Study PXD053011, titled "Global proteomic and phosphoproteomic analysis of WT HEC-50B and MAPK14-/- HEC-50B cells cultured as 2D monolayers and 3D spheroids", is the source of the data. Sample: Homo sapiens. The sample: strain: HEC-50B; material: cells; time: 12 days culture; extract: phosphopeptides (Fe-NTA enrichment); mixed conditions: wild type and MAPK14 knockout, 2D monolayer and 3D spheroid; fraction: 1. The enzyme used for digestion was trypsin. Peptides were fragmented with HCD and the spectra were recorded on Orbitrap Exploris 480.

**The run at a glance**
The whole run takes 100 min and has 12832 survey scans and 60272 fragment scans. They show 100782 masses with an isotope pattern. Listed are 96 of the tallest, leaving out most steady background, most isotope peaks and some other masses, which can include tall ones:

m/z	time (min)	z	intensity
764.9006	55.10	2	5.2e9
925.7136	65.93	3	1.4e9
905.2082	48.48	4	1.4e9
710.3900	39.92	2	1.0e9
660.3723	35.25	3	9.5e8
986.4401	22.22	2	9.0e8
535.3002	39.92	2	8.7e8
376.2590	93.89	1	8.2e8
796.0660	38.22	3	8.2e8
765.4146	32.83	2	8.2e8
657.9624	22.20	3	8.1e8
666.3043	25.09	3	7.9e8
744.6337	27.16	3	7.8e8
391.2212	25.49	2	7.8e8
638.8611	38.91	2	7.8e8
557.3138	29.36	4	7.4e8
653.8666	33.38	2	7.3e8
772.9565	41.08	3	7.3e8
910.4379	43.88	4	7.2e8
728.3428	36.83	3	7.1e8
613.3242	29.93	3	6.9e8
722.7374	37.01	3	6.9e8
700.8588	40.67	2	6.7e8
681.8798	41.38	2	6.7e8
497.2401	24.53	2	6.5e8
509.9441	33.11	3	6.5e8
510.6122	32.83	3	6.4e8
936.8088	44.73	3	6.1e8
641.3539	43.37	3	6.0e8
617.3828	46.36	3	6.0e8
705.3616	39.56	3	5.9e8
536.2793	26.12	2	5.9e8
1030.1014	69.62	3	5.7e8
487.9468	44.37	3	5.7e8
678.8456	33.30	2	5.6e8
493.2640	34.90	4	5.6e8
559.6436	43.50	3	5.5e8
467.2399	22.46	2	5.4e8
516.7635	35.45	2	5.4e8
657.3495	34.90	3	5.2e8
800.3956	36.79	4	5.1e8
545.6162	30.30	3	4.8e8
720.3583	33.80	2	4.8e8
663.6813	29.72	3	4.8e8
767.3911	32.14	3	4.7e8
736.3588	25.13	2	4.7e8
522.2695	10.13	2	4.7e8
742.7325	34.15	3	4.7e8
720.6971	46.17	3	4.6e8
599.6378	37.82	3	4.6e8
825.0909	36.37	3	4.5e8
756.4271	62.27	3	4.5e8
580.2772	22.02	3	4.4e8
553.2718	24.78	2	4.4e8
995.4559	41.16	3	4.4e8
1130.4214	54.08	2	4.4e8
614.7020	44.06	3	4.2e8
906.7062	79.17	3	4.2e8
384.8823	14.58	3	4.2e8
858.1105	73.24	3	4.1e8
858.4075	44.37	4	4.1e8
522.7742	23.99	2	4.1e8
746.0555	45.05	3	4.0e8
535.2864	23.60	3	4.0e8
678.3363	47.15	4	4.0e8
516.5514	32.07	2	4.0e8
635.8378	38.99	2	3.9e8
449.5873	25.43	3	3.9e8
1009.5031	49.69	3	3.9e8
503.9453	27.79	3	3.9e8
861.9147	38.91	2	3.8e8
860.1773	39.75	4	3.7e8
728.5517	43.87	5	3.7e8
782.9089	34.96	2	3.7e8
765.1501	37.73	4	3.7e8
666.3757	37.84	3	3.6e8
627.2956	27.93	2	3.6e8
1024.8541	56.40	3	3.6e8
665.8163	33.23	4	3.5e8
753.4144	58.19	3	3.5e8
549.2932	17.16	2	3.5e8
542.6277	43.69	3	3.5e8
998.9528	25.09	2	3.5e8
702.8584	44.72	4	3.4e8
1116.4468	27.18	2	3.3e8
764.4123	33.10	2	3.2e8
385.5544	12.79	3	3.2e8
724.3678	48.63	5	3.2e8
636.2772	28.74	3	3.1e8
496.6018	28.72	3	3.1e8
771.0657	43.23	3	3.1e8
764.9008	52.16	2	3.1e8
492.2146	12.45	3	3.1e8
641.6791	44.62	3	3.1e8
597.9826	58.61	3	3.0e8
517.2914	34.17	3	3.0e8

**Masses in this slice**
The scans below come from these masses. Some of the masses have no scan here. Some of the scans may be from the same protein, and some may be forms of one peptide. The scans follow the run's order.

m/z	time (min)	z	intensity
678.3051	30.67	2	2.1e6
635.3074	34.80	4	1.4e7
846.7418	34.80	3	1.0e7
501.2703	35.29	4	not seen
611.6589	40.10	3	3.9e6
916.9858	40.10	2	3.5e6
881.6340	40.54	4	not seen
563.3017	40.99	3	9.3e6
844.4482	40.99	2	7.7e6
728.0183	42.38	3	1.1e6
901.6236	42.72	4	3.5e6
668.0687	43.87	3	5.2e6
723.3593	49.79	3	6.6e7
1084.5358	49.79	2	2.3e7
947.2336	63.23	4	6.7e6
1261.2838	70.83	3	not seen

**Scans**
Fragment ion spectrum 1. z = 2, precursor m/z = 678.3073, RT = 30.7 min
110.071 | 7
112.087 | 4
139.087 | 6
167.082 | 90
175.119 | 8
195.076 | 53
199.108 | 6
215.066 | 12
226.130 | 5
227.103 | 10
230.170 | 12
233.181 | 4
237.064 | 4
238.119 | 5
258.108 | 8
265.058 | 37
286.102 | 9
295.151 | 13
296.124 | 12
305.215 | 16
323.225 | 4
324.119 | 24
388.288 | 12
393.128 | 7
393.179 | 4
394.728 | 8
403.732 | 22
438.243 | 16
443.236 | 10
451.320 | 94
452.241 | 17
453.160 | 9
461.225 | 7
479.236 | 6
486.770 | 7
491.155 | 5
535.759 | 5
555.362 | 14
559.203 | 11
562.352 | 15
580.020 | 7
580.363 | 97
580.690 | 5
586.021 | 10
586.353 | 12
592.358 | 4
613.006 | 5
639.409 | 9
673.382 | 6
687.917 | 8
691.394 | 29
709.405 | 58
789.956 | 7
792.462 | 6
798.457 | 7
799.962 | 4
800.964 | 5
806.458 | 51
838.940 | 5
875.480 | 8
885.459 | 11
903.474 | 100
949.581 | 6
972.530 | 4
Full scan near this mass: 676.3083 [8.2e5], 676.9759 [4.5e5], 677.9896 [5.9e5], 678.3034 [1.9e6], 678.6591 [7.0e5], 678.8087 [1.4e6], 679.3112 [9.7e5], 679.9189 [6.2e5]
Interpretation: [Acetyl]-GDAPS[Phospho]PEEK[TMTpro]
Assignment confidence: 99%
Protein: Tyrosine--tRNA ligase, cytoplasmic (YARS1, P54577)
Annotation:
199.11  internal PE-CO
215.07  b2+
227.10  internal PE
237.06  internal PS[Phospho]-CO
258.11  a3+
265.06  internal PS[Phospho]
286.10  b3+
305.22  cleaved tag
394.73  y4-H2O++
403.73  y4++
438.24  y5-H3PO4++
451.32  y1+
486.77  y6-H3PO4++
491.16  internal PS[Phospho]PE
535.76  y6++
562.35  y2-H2O+
580.36  y2+
691.39  y3-H2O+
709.41  y3+
806.46  y4+
875.48  y5-H3PO4+
972.53  y6-H3PO4+

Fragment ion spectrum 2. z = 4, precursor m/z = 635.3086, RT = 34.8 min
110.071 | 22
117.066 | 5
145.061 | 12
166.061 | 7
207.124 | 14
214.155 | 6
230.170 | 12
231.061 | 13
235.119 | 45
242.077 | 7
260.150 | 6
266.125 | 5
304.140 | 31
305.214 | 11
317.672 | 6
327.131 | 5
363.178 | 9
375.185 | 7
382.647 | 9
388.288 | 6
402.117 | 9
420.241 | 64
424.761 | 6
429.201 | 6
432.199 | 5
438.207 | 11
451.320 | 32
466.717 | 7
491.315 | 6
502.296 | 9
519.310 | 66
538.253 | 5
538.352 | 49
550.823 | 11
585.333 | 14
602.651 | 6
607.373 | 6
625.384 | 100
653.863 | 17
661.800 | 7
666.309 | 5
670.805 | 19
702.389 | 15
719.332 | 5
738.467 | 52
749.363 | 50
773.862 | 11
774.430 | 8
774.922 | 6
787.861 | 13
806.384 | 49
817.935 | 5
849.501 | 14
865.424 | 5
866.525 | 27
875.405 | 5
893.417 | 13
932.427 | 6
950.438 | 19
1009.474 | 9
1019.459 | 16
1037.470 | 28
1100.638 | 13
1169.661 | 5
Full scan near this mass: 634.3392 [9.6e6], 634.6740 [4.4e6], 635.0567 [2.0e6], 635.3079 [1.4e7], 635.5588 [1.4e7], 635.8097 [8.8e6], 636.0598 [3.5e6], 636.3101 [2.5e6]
Interpretation: [TMTpro]-DVDDGSGSPHS[Phospho]PHQLSSK[TMTpro]
Assignment confidence: 99%
Protein: Serine/threonine-protein kinase WNK1 (WNK1, Q9H4A3)
Annotation:
110.07  imm(H)
117.07  internal GS-CO
145.06  internal GS
207.12  internal PH-CO
231.06  internal DD
235.12  internal PH
266.13  internal HQ
305.21  cleaved tag
363.18  internal PHQ
402.12  internal PHS[Phospho]
420.24  b1+
424.76  y5-H2O++
451.32  y1+
491.32  a2+
502.30  y6++
519.31  b2+
538.35  y2+
550.82  y7++
585.33  y8-H3PO4++
607.37  y3-H2O+
625.38  y3+
653.86  y9-H3PO4++
670.81  b11-H3PO4++
702.39  y10-H3PO4++
719.33  b12-H3PO4++
738.47  y4+
749.36  b4+
787.86  b13-H3PO4++
806.38  b5+
817.94  y13-H3PO4++
849.50  y5-NH3+
865.42  a6+
866.53  y5+
875.41  b6-H2O+
893.42  b6+
932.43  b7-H2O+
950.44  b7+
1009.47  a8+
1019.46  b8-H2O+
1037.47  b8+
1100.64  y7+
1169.66  y8-H3PO4+

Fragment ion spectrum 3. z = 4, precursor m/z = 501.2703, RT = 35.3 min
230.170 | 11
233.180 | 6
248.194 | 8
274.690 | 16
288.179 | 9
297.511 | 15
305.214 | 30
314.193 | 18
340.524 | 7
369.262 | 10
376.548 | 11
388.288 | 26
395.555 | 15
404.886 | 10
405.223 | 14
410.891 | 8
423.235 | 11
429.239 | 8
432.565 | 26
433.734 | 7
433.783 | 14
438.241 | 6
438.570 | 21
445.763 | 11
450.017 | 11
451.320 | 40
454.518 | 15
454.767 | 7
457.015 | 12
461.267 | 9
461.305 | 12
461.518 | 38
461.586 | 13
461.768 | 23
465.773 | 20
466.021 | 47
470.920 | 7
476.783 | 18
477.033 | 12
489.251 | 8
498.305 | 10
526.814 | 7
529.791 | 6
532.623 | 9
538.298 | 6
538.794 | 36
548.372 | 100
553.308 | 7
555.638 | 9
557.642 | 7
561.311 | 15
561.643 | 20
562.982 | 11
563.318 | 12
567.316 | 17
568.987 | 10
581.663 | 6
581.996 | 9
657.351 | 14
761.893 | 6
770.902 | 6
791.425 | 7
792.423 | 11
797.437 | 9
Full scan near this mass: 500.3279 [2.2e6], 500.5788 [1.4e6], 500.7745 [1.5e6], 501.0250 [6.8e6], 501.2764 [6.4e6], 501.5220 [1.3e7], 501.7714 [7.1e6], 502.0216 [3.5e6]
Interpretation: unidentified

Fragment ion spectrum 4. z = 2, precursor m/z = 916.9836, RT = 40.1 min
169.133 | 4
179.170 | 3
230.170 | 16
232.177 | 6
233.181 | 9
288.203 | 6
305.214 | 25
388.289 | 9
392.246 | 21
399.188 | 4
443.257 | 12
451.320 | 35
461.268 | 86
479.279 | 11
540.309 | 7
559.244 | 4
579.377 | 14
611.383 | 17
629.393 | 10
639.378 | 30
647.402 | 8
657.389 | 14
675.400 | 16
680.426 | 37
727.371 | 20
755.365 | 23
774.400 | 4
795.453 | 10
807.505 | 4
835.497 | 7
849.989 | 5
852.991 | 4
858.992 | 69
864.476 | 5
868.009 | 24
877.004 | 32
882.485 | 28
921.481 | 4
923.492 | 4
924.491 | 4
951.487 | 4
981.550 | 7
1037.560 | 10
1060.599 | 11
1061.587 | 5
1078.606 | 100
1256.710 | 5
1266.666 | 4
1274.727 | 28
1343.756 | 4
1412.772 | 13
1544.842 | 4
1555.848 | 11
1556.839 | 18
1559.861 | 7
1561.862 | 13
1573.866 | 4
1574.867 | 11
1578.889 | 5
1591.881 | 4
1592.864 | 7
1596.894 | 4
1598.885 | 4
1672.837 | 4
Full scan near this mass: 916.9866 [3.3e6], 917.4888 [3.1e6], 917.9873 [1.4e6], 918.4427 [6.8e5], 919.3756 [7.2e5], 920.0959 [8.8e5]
Interpretation: [TMTpro]-SS[Phospho]PVPVSDTQK[TMTpro]
Assignment confidence: 99%
Protein: Nucleolar protein 8 (NOL8, Q76FK4)
Annotation:
305.21  cleaved tag
392.25  b1+
399.19  internal PVSD
451.32  y1+
461.27  b2-H3PO4+
559.24  b2+
579.38  y2+
657.39  b4-H3PO4+
680.43  y3+
727.37  a4+
755.37  b4+
795.45  y4+
864.48  y5-H2O+
882.49  y5+
923.49  a6+
924.49  a6+ isotope
951.49  b6+
981.55  y6+
1060.60  y7-H2O+
1061.59  y7-NH3+
1078.61  y7+
1256.71  y9-H2O+
1274.73  y9+
1343.76  y10-H3PO4+

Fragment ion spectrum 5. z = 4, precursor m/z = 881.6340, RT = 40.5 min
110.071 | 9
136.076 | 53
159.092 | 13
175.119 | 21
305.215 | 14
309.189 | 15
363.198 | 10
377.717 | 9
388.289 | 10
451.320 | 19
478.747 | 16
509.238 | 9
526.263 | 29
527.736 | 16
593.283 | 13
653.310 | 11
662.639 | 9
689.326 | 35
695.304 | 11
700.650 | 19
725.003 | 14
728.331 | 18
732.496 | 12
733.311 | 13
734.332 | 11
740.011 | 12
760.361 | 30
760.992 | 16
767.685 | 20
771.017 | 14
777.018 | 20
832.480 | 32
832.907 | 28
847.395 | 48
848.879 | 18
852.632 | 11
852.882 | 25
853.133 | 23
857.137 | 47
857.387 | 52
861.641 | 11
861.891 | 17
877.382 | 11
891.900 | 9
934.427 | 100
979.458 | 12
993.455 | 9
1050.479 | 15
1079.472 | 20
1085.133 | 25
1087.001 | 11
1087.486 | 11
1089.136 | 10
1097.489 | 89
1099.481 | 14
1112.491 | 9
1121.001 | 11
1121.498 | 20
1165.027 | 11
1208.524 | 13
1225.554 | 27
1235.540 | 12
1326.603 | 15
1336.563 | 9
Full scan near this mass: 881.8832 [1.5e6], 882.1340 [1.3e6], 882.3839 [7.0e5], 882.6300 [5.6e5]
Interpretation: [TMTpro]-S[Phospho]RSHSDNDRPNC[Carbamidomethyl]SWNTQYSSAYYTSR
Assignment confidence: 80%
Next best: [TMTpro]-SRS[Phospho]HSDNDRPNC[Carbamidomethyl]SWNTQYSSAYYTSR (20%)
Same sequence; the site is what is uncertain.
Protein: Isoform 3 of Serine/arginine-rich splicing factor 10 (SRSF10, O75494-3)
Annotation under the best match:
110.07  imm(H)
136.08  imm(Y)
159.09  imm(W)
175.12  y1+
305.22  cleaved tag
309.19  b3-H3PO4++
363.20  y3+
377.72  b4-H3PO4++
478.75  b6-H3PO4++
509.24  y4-NH3+
526.26  y4+
527.74  b6++
593.28  b8-H3PO4++
689.33  y5+
695.30  b14+++
733.31  b15+++
760.36  y6+
847.40  y7+
848.88  y14-NH3++
857.14  parent-H3PO4++++
857.39  y14++
877.38  parent-NH3++++
934.43  y8+
993.46  b14-H3PO4++
1050.48  b15-H3PO4++
1079.47  y9-H2O+
1097.49  y9+
1099.48  b15++
1112.49  y18-NH3++
1121.00  y18++
1121.50  y18++ isotope
1165.03  b17-H3PO4++
1208.52  y10-NH3+
1225.55  y10+
1235.54  y20++
1326.60  y11+
1336.56  y22++

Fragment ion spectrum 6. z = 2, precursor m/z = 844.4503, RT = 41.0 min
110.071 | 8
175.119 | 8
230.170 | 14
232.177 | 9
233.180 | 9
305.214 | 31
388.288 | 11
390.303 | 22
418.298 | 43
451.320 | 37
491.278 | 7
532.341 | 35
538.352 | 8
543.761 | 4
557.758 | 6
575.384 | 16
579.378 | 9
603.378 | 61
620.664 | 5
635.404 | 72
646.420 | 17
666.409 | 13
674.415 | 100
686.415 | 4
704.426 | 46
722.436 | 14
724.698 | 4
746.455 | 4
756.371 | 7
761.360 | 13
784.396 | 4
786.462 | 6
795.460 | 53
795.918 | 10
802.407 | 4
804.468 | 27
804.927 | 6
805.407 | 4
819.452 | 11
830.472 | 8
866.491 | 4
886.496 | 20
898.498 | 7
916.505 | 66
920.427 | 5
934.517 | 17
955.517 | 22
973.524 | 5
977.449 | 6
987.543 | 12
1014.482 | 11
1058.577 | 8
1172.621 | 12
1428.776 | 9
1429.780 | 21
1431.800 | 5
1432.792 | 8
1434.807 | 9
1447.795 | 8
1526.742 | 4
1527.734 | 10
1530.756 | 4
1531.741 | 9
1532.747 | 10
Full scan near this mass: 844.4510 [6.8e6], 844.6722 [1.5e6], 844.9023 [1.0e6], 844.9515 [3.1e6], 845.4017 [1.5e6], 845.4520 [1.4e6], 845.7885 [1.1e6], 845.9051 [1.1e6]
Interpretation: [TMTpro]-INAAPDS[Phospho]PSK[TMTpro]
Assignment confidence: 99%
Protein: BRCA1-associated protein (BRAP, Q7Z569)
Annotation:
305.21  cleaved tag
390.30  a1+
418.30  b1+
451.32  y1+
532.34  b2+
538.35  y2+
575.38  a3+
603.38  b3+
635.40  y3+
646.42  a4+
674.42  b4+
704.43  y4-H3PO4+
784.40  y4-H2O+
795.46  parent-H3PO4++
802.41  y4+
819.45  y5-H3PO4+
886.50  b6+
916.51  y6-H3PO4+
955.52  b7-H3PO4+
987.54  y7-H3PO4+
1014.48  y6+
1058.58  y8-H3PO4+
1172.62  y9-H3PO4+

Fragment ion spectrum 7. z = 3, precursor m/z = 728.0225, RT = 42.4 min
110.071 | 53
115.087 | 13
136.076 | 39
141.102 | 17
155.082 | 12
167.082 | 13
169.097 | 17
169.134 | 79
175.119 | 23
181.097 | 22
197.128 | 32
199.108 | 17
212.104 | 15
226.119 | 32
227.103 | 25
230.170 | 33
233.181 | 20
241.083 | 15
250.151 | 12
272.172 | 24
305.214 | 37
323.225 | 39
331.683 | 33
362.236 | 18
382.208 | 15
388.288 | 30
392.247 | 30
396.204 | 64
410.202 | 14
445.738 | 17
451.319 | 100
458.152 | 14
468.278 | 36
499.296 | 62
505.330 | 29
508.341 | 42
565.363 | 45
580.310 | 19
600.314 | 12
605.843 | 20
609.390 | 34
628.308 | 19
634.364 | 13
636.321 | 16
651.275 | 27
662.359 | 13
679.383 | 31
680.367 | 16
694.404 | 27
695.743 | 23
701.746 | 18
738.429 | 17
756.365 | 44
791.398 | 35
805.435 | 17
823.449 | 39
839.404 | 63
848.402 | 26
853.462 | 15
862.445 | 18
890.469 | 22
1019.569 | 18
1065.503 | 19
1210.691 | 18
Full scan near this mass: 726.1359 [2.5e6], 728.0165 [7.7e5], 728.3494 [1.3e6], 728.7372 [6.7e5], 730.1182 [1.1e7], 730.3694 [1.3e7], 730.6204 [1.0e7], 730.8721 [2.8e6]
Interpretation: [TMTpro]-YC[Carbamidomethyl]QT[Phospho]PEPVEENK[TMTpro]
Assignment confidence: 90%
Protein: BRCA1-associated protein (BRAP, Q7Z569)
Annotation:
136.08  imm(Y)
305.21  cleaved tag
451.32  y1+
468.28  b1+
565.36  y2+
600.31  a2+
628.31  b2+
694.40  y3+
756.37  b3+
805.44  y4-H2O+
823.45  y4+
839.40  b4-H3PO4+
1019.57  y6+
1065.50  b6-H3PO4+

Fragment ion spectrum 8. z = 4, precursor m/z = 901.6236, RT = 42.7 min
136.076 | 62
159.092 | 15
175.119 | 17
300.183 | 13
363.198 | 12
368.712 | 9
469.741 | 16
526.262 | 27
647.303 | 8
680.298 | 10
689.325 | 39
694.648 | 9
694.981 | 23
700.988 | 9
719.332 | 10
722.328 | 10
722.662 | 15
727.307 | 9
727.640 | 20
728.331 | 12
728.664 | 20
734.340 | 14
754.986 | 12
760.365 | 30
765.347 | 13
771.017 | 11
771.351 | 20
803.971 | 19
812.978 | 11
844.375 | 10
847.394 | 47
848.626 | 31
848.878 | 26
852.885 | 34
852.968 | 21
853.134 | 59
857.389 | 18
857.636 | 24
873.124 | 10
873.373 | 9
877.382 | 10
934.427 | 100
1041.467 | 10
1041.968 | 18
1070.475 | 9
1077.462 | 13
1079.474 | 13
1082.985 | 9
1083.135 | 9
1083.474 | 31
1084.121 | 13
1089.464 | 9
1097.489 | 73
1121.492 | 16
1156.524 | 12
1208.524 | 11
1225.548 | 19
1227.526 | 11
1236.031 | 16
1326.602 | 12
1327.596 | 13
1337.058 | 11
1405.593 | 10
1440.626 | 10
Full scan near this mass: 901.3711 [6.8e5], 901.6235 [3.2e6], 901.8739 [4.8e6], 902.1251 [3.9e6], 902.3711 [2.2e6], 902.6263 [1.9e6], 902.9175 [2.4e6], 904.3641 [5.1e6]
Interpretation: [TMTpro]-S[Phospho]RSHS[Phospho]DNDRPNC[Carbamidomethyl]SWNTQYSSAYYTSR
Assignment confidence: 35%
Next best: [TMTpro]-S[Phospho]RS[Phospho]HSDNDRPNC[Carbamidomethyl]SWNTQYSSAYYTSR (30%); [TMTpro]-S[Phospho]RSHSDNDRPNC[Carbamidomethyl]S[Phospho]WNTQYSSAYYTSR (15%)
Same sequence; the site is what is uncertain.
Protein: Isoform 3 of Serine/arginine-rich splicing factor 10 (SRSF10, O75494-3), if the peptide is right
Annotation under the best match:
136.08  imm(Y)
159.09  imm(W)
175.12  y1+
363.20  y3+
526.26  y4+
689.33  y5+
760.37  y6+
847.39  y7+
934.43  y8+
1079.47  y9-H2O+
1097.49  y9+
1208.52  y10-NH3+
1225.55  y10+
1326.60  y11+
1327.60  y11+ isotope
1440.63  y12+

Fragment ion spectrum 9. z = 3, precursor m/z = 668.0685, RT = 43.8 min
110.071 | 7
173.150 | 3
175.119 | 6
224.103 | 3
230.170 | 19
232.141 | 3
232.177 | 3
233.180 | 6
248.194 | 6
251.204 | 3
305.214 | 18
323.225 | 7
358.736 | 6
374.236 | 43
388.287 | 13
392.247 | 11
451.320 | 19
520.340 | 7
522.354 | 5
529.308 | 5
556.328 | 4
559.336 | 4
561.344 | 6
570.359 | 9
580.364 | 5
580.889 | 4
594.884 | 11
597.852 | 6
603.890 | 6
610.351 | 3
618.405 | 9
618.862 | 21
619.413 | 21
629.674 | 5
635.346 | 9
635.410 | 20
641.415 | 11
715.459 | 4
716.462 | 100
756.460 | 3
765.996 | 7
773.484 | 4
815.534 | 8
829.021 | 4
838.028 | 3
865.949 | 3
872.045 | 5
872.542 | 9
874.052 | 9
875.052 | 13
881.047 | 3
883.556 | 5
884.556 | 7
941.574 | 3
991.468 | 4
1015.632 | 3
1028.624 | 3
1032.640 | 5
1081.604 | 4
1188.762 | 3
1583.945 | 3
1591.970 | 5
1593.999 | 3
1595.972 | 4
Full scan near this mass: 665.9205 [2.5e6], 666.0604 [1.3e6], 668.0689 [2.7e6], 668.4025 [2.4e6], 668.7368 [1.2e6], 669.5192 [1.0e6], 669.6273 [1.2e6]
Interpretation: [TMTpro]-S[Phospho]PVVSK[TMTpro]PPAK[TMTpro]
Assignment confidence: 99%
Protein: TATA element modulatory factor (TMF1, P82094)
Annotation:
305.21  cleaved tag
358.74  y4++
451.32  y1+
522.35  y2+
570.36  b3-H3PO4+
594.88  b6-H3PO4++
618.41  y6++
619.41  y3+
635.41  parent-H3PO4+++
716.46  y4+
756.46  b5-H3PO4+
766.00  y9++
815.53  internal PVVSK[TMTpro]
1188.76  b6-H3PO4+

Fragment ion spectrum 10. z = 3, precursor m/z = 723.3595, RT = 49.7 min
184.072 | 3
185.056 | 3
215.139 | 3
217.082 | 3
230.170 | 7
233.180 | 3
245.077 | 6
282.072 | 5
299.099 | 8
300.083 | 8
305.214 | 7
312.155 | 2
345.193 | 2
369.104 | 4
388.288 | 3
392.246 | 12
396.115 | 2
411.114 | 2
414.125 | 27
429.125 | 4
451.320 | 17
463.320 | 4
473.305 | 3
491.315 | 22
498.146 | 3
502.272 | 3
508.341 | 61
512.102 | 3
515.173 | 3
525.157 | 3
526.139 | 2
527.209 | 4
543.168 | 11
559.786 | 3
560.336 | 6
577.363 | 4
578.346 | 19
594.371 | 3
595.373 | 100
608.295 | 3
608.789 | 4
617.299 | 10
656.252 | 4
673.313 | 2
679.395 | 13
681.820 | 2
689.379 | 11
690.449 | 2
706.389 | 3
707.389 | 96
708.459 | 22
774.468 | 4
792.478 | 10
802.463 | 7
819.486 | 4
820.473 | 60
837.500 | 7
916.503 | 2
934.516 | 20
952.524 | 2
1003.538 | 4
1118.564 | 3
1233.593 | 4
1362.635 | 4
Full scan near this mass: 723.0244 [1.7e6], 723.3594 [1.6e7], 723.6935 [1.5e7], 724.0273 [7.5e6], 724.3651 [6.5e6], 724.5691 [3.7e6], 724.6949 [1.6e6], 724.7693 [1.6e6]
Interpretation: [TMTpro]-SVSEINS[Phospho]DDELSGK[TMTpro]
Assignment confidence: 99%
Protein: TATA element modulatory factor (TMF1, P82094)
Annotation:
217.08  internal SE
245.08  internal DE
305.21  cleaved tag
392.25  b1+
451.32  y1+
463.32  a2+
473.31  b2-H2O+
491.32  b2+
508.34  y2+
512.10  internal NS[Phospho]DD
560.34  b3-H2O+
577.36  y3-H2O+
578.35  b3+
595.37  y3+
679.40  a4+
689.38  b4-H2O+
690.45  y4-H2O+
707.39  b4+
708.46  y4+
792.48  a5+
802.46  b5-H2O+
819.49  y5-H2O+
820.47  b5+
837.50  y5+
916.50  b6-H2O+
934.52  b6+
952.52  y6+
1003.54  b7-H3PO4+
1118.56  b8-H3PO4+
1233.59  b9-H3PO4+
1362.64  b10-H3PO4+

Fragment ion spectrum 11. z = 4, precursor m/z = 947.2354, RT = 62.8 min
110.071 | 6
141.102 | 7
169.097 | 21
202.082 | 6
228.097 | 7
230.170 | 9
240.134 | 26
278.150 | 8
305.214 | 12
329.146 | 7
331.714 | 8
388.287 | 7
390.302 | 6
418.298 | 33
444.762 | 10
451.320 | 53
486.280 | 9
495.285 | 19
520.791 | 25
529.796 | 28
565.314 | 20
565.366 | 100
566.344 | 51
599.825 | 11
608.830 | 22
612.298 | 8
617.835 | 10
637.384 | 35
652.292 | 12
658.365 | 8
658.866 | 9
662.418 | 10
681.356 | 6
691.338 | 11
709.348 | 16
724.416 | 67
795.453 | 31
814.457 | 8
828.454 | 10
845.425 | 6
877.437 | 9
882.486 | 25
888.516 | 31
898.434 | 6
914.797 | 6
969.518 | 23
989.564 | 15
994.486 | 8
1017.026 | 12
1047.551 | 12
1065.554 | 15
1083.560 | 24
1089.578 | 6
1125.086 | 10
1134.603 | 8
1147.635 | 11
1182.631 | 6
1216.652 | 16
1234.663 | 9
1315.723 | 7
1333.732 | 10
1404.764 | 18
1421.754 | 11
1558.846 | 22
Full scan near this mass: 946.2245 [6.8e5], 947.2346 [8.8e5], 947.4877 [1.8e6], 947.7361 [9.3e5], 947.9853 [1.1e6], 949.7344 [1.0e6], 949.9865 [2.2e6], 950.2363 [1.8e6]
Interpretation: [TMTpro]-IFPPETSASVAAT[Phospho]PPPSTASAPAAVNSSASADK[TMTpro]
Assignment confidence: 95%
Protein: Poly [ADP-ribose] polymerase 1 (PARP1, P09874)
Annotation:
141.10  internal AP-CO
169.10  internal AP
202.08  internal NS
240.13  internal APA
305.21  cleaved tag
390.30  a1+
418.30  b1+
451.32  y1+
565.37  b2+
566.34  y2+
637.38  y3+
662.42  b3+
724.42  y4+
795.45  y5+
882.49  y6+
888.52  b5+
969.52  y7+
989.56  b6+
1017.03  y19++
1065.55  y20++
1083.56  y8+
1147.64  b8+
1182.63  y9+
1216.65  b9-H2O+
1234.66  b9+
1315.72  b10-H2O+
1333.73  b10+
1404.76  b11+
1421.75  y12+
1558.85  b13-H3PO4+

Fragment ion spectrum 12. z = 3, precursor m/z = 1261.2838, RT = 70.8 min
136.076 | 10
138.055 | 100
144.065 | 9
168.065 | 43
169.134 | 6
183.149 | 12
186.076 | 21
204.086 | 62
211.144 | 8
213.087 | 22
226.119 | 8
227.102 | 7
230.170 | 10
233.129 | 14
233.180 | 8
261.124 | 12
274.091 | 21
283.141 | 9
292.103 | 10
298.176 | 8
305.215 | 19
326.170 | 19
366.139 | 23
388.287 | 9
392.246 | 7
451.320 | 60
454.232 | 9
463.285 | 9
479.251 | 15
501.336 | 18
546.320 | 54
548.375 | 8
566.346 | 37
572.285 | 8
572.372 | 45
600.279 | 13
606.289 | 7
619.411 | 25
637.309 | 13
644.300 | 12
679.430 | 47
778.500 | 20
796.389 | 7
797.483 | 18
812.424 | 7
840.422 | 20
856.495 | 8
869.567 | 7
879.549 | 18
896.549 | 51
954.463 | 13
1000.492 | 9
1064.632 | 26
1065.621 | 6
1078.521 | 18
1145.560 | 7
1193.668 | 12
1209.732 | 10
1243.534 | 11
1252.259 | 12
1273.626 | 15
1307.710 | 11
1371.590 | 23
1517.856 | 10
Interpretation: [TMTpro]-SAT[Phospho]PVNC[Carbamidomethyl]EQPDILVSST[Phospho]PINEGQTVLDK[TMTpro] as its M+1 isotope
Assignment confidence: 45%
Next best: [TMTpro]-SAT[Phospho]PVNC[Carbamidomethyl]EQPDILVS[Phospho]STPINEGQTVLDK[TMTpro] as its M+1 isotope (30%); [TMTpro]-SAT[Phospho]PVNC[Carbamidomethyl]EQPDILVSS[Phospho]TPINEGQTVLDK[TMTpro] as its M+1 isotope (20%)
Same sequence; the site is what is uncertain.
Protein: TATA element modulatory factor (TMF1, P82094)
Annotation under the best match:
305.22  cleaved tag
326.17  internal PDI
392.25  b1+
451.32  y1+
454.23  internal QPDI
463.29  b2+
546.32  b3-H3PO4+
566.35  y2+
644.30  b3+
679.43  y3+
778.50  y4+
812.42  a5+
840.42  b5+
856.50  b6-H3PO4+
879.55  y5+
954.46  b6+
1064.63  y7+
1145.56  b8-H3PO4+
1193.67  y8+
1243.53  b8+
1273.63  b9-H3PO4+
1307.71  y9+
1371.59  b9+
1517.86  y11+

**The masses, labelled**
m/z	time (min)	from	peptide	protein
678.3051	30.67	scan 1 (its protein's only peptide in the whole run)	[Acetyl]-GDAPS[Phospho]PEEK[TMTpro]	YARS1 (rests on one peptide)
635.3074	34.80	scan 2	[TMTpro]-DVDDGSGSPHS[Phospho]PHQLSSK[TMTpro]	WNK1
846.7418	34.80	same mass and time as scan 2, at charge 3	[TMTpro]-DVDDGSGSPHS[Phospho]PHQLSSK[TMTpro]	WNK1
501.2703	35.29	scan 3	no label	-
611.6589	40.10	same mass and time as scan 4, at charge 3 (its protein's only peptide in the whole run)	[TMTpro]-SS[Phospho]PVPVSDTQK[TMTpro]	NOL8 (rests on one peptide)
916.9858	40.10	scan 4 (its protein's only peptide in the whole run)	[TMTpro]-SS[Phospho]PVPVSDTQK[TMTpro]	NOL8 (rests on one peptide)
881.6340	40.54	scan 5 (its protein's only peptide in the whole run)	[TMTpro]-S[Phospho]RSHSDNDRPNC[Carbamidomethyl]SWNTQYSSAYYTSR (site uncertain)	SRSF10 (rests on one peptide)
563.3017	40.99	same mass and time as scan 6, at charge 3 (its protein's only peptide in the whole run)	[TMTpro]-INAAPDS[Phospho]PSK[TMTpro]	BRAP (rests on one peptide)
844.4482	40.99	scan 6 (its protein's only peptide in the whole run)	[TMTpro]-INAAPDS[Phospho]PSK[TMTpro]	BRAP (rests on one peptide)
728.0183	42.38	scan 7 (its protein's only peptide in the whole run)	[TMTpro]-YC[Carbamidomethyl]QT[Phospho]PEPVEENK[TMTpro]	BRAP (rests on one peptide)
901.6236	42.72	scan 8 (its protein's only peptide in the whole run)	[TMTpro]-S[Phospho]RSHS[Phospho]DNDRPNC[Carbamidomethyl]SWNTQYSSAYYTSR (only a guess)	SRSF10, if the peptide is right (rests on one peptide)
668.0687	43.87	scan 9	[TMTpro]-S[Phospho]PVVSK[TMTpro]PPAK[TMTpro]	TMF1
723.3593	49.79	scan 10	[TMTpro]-SVSEINS[Phospho]DDELSGK[TMTpro]	TMF1
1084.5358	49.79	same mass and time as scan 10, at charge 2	[TMTpro]-SVSEINS[Phospho]DDELSGK[TMTpro]	TMF1
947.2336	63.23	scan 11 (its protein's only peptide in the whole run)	[TMTpro]-IFPPETSASVAAT[Phospho]PPPSTASAPAAVNSSASADK[TMTpro]	PARP1 (rests on one peptide)
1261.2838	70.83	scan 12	[TMTpro]-SAT[Phospho]PVNC[Carbamidomethyl]EQPDILVSST[Phospho]PINEGQTVLDK[TMTpro] as its M+1 isotope (site uncertain)	TMF1

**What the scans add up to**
- Scans 6 and 7: 2 peptides of BRCA1-associated protein (BRAP, Q7Z569). These scans cover residues 111-120 and 305-316 of its 592 residues.
- Scans 9, 10 and 12: 3 peptides of TATA element modulatory factor (TMF1, P82094). These scans cover residues 112-121, 338-351 and 399-426 of its 1093 residues.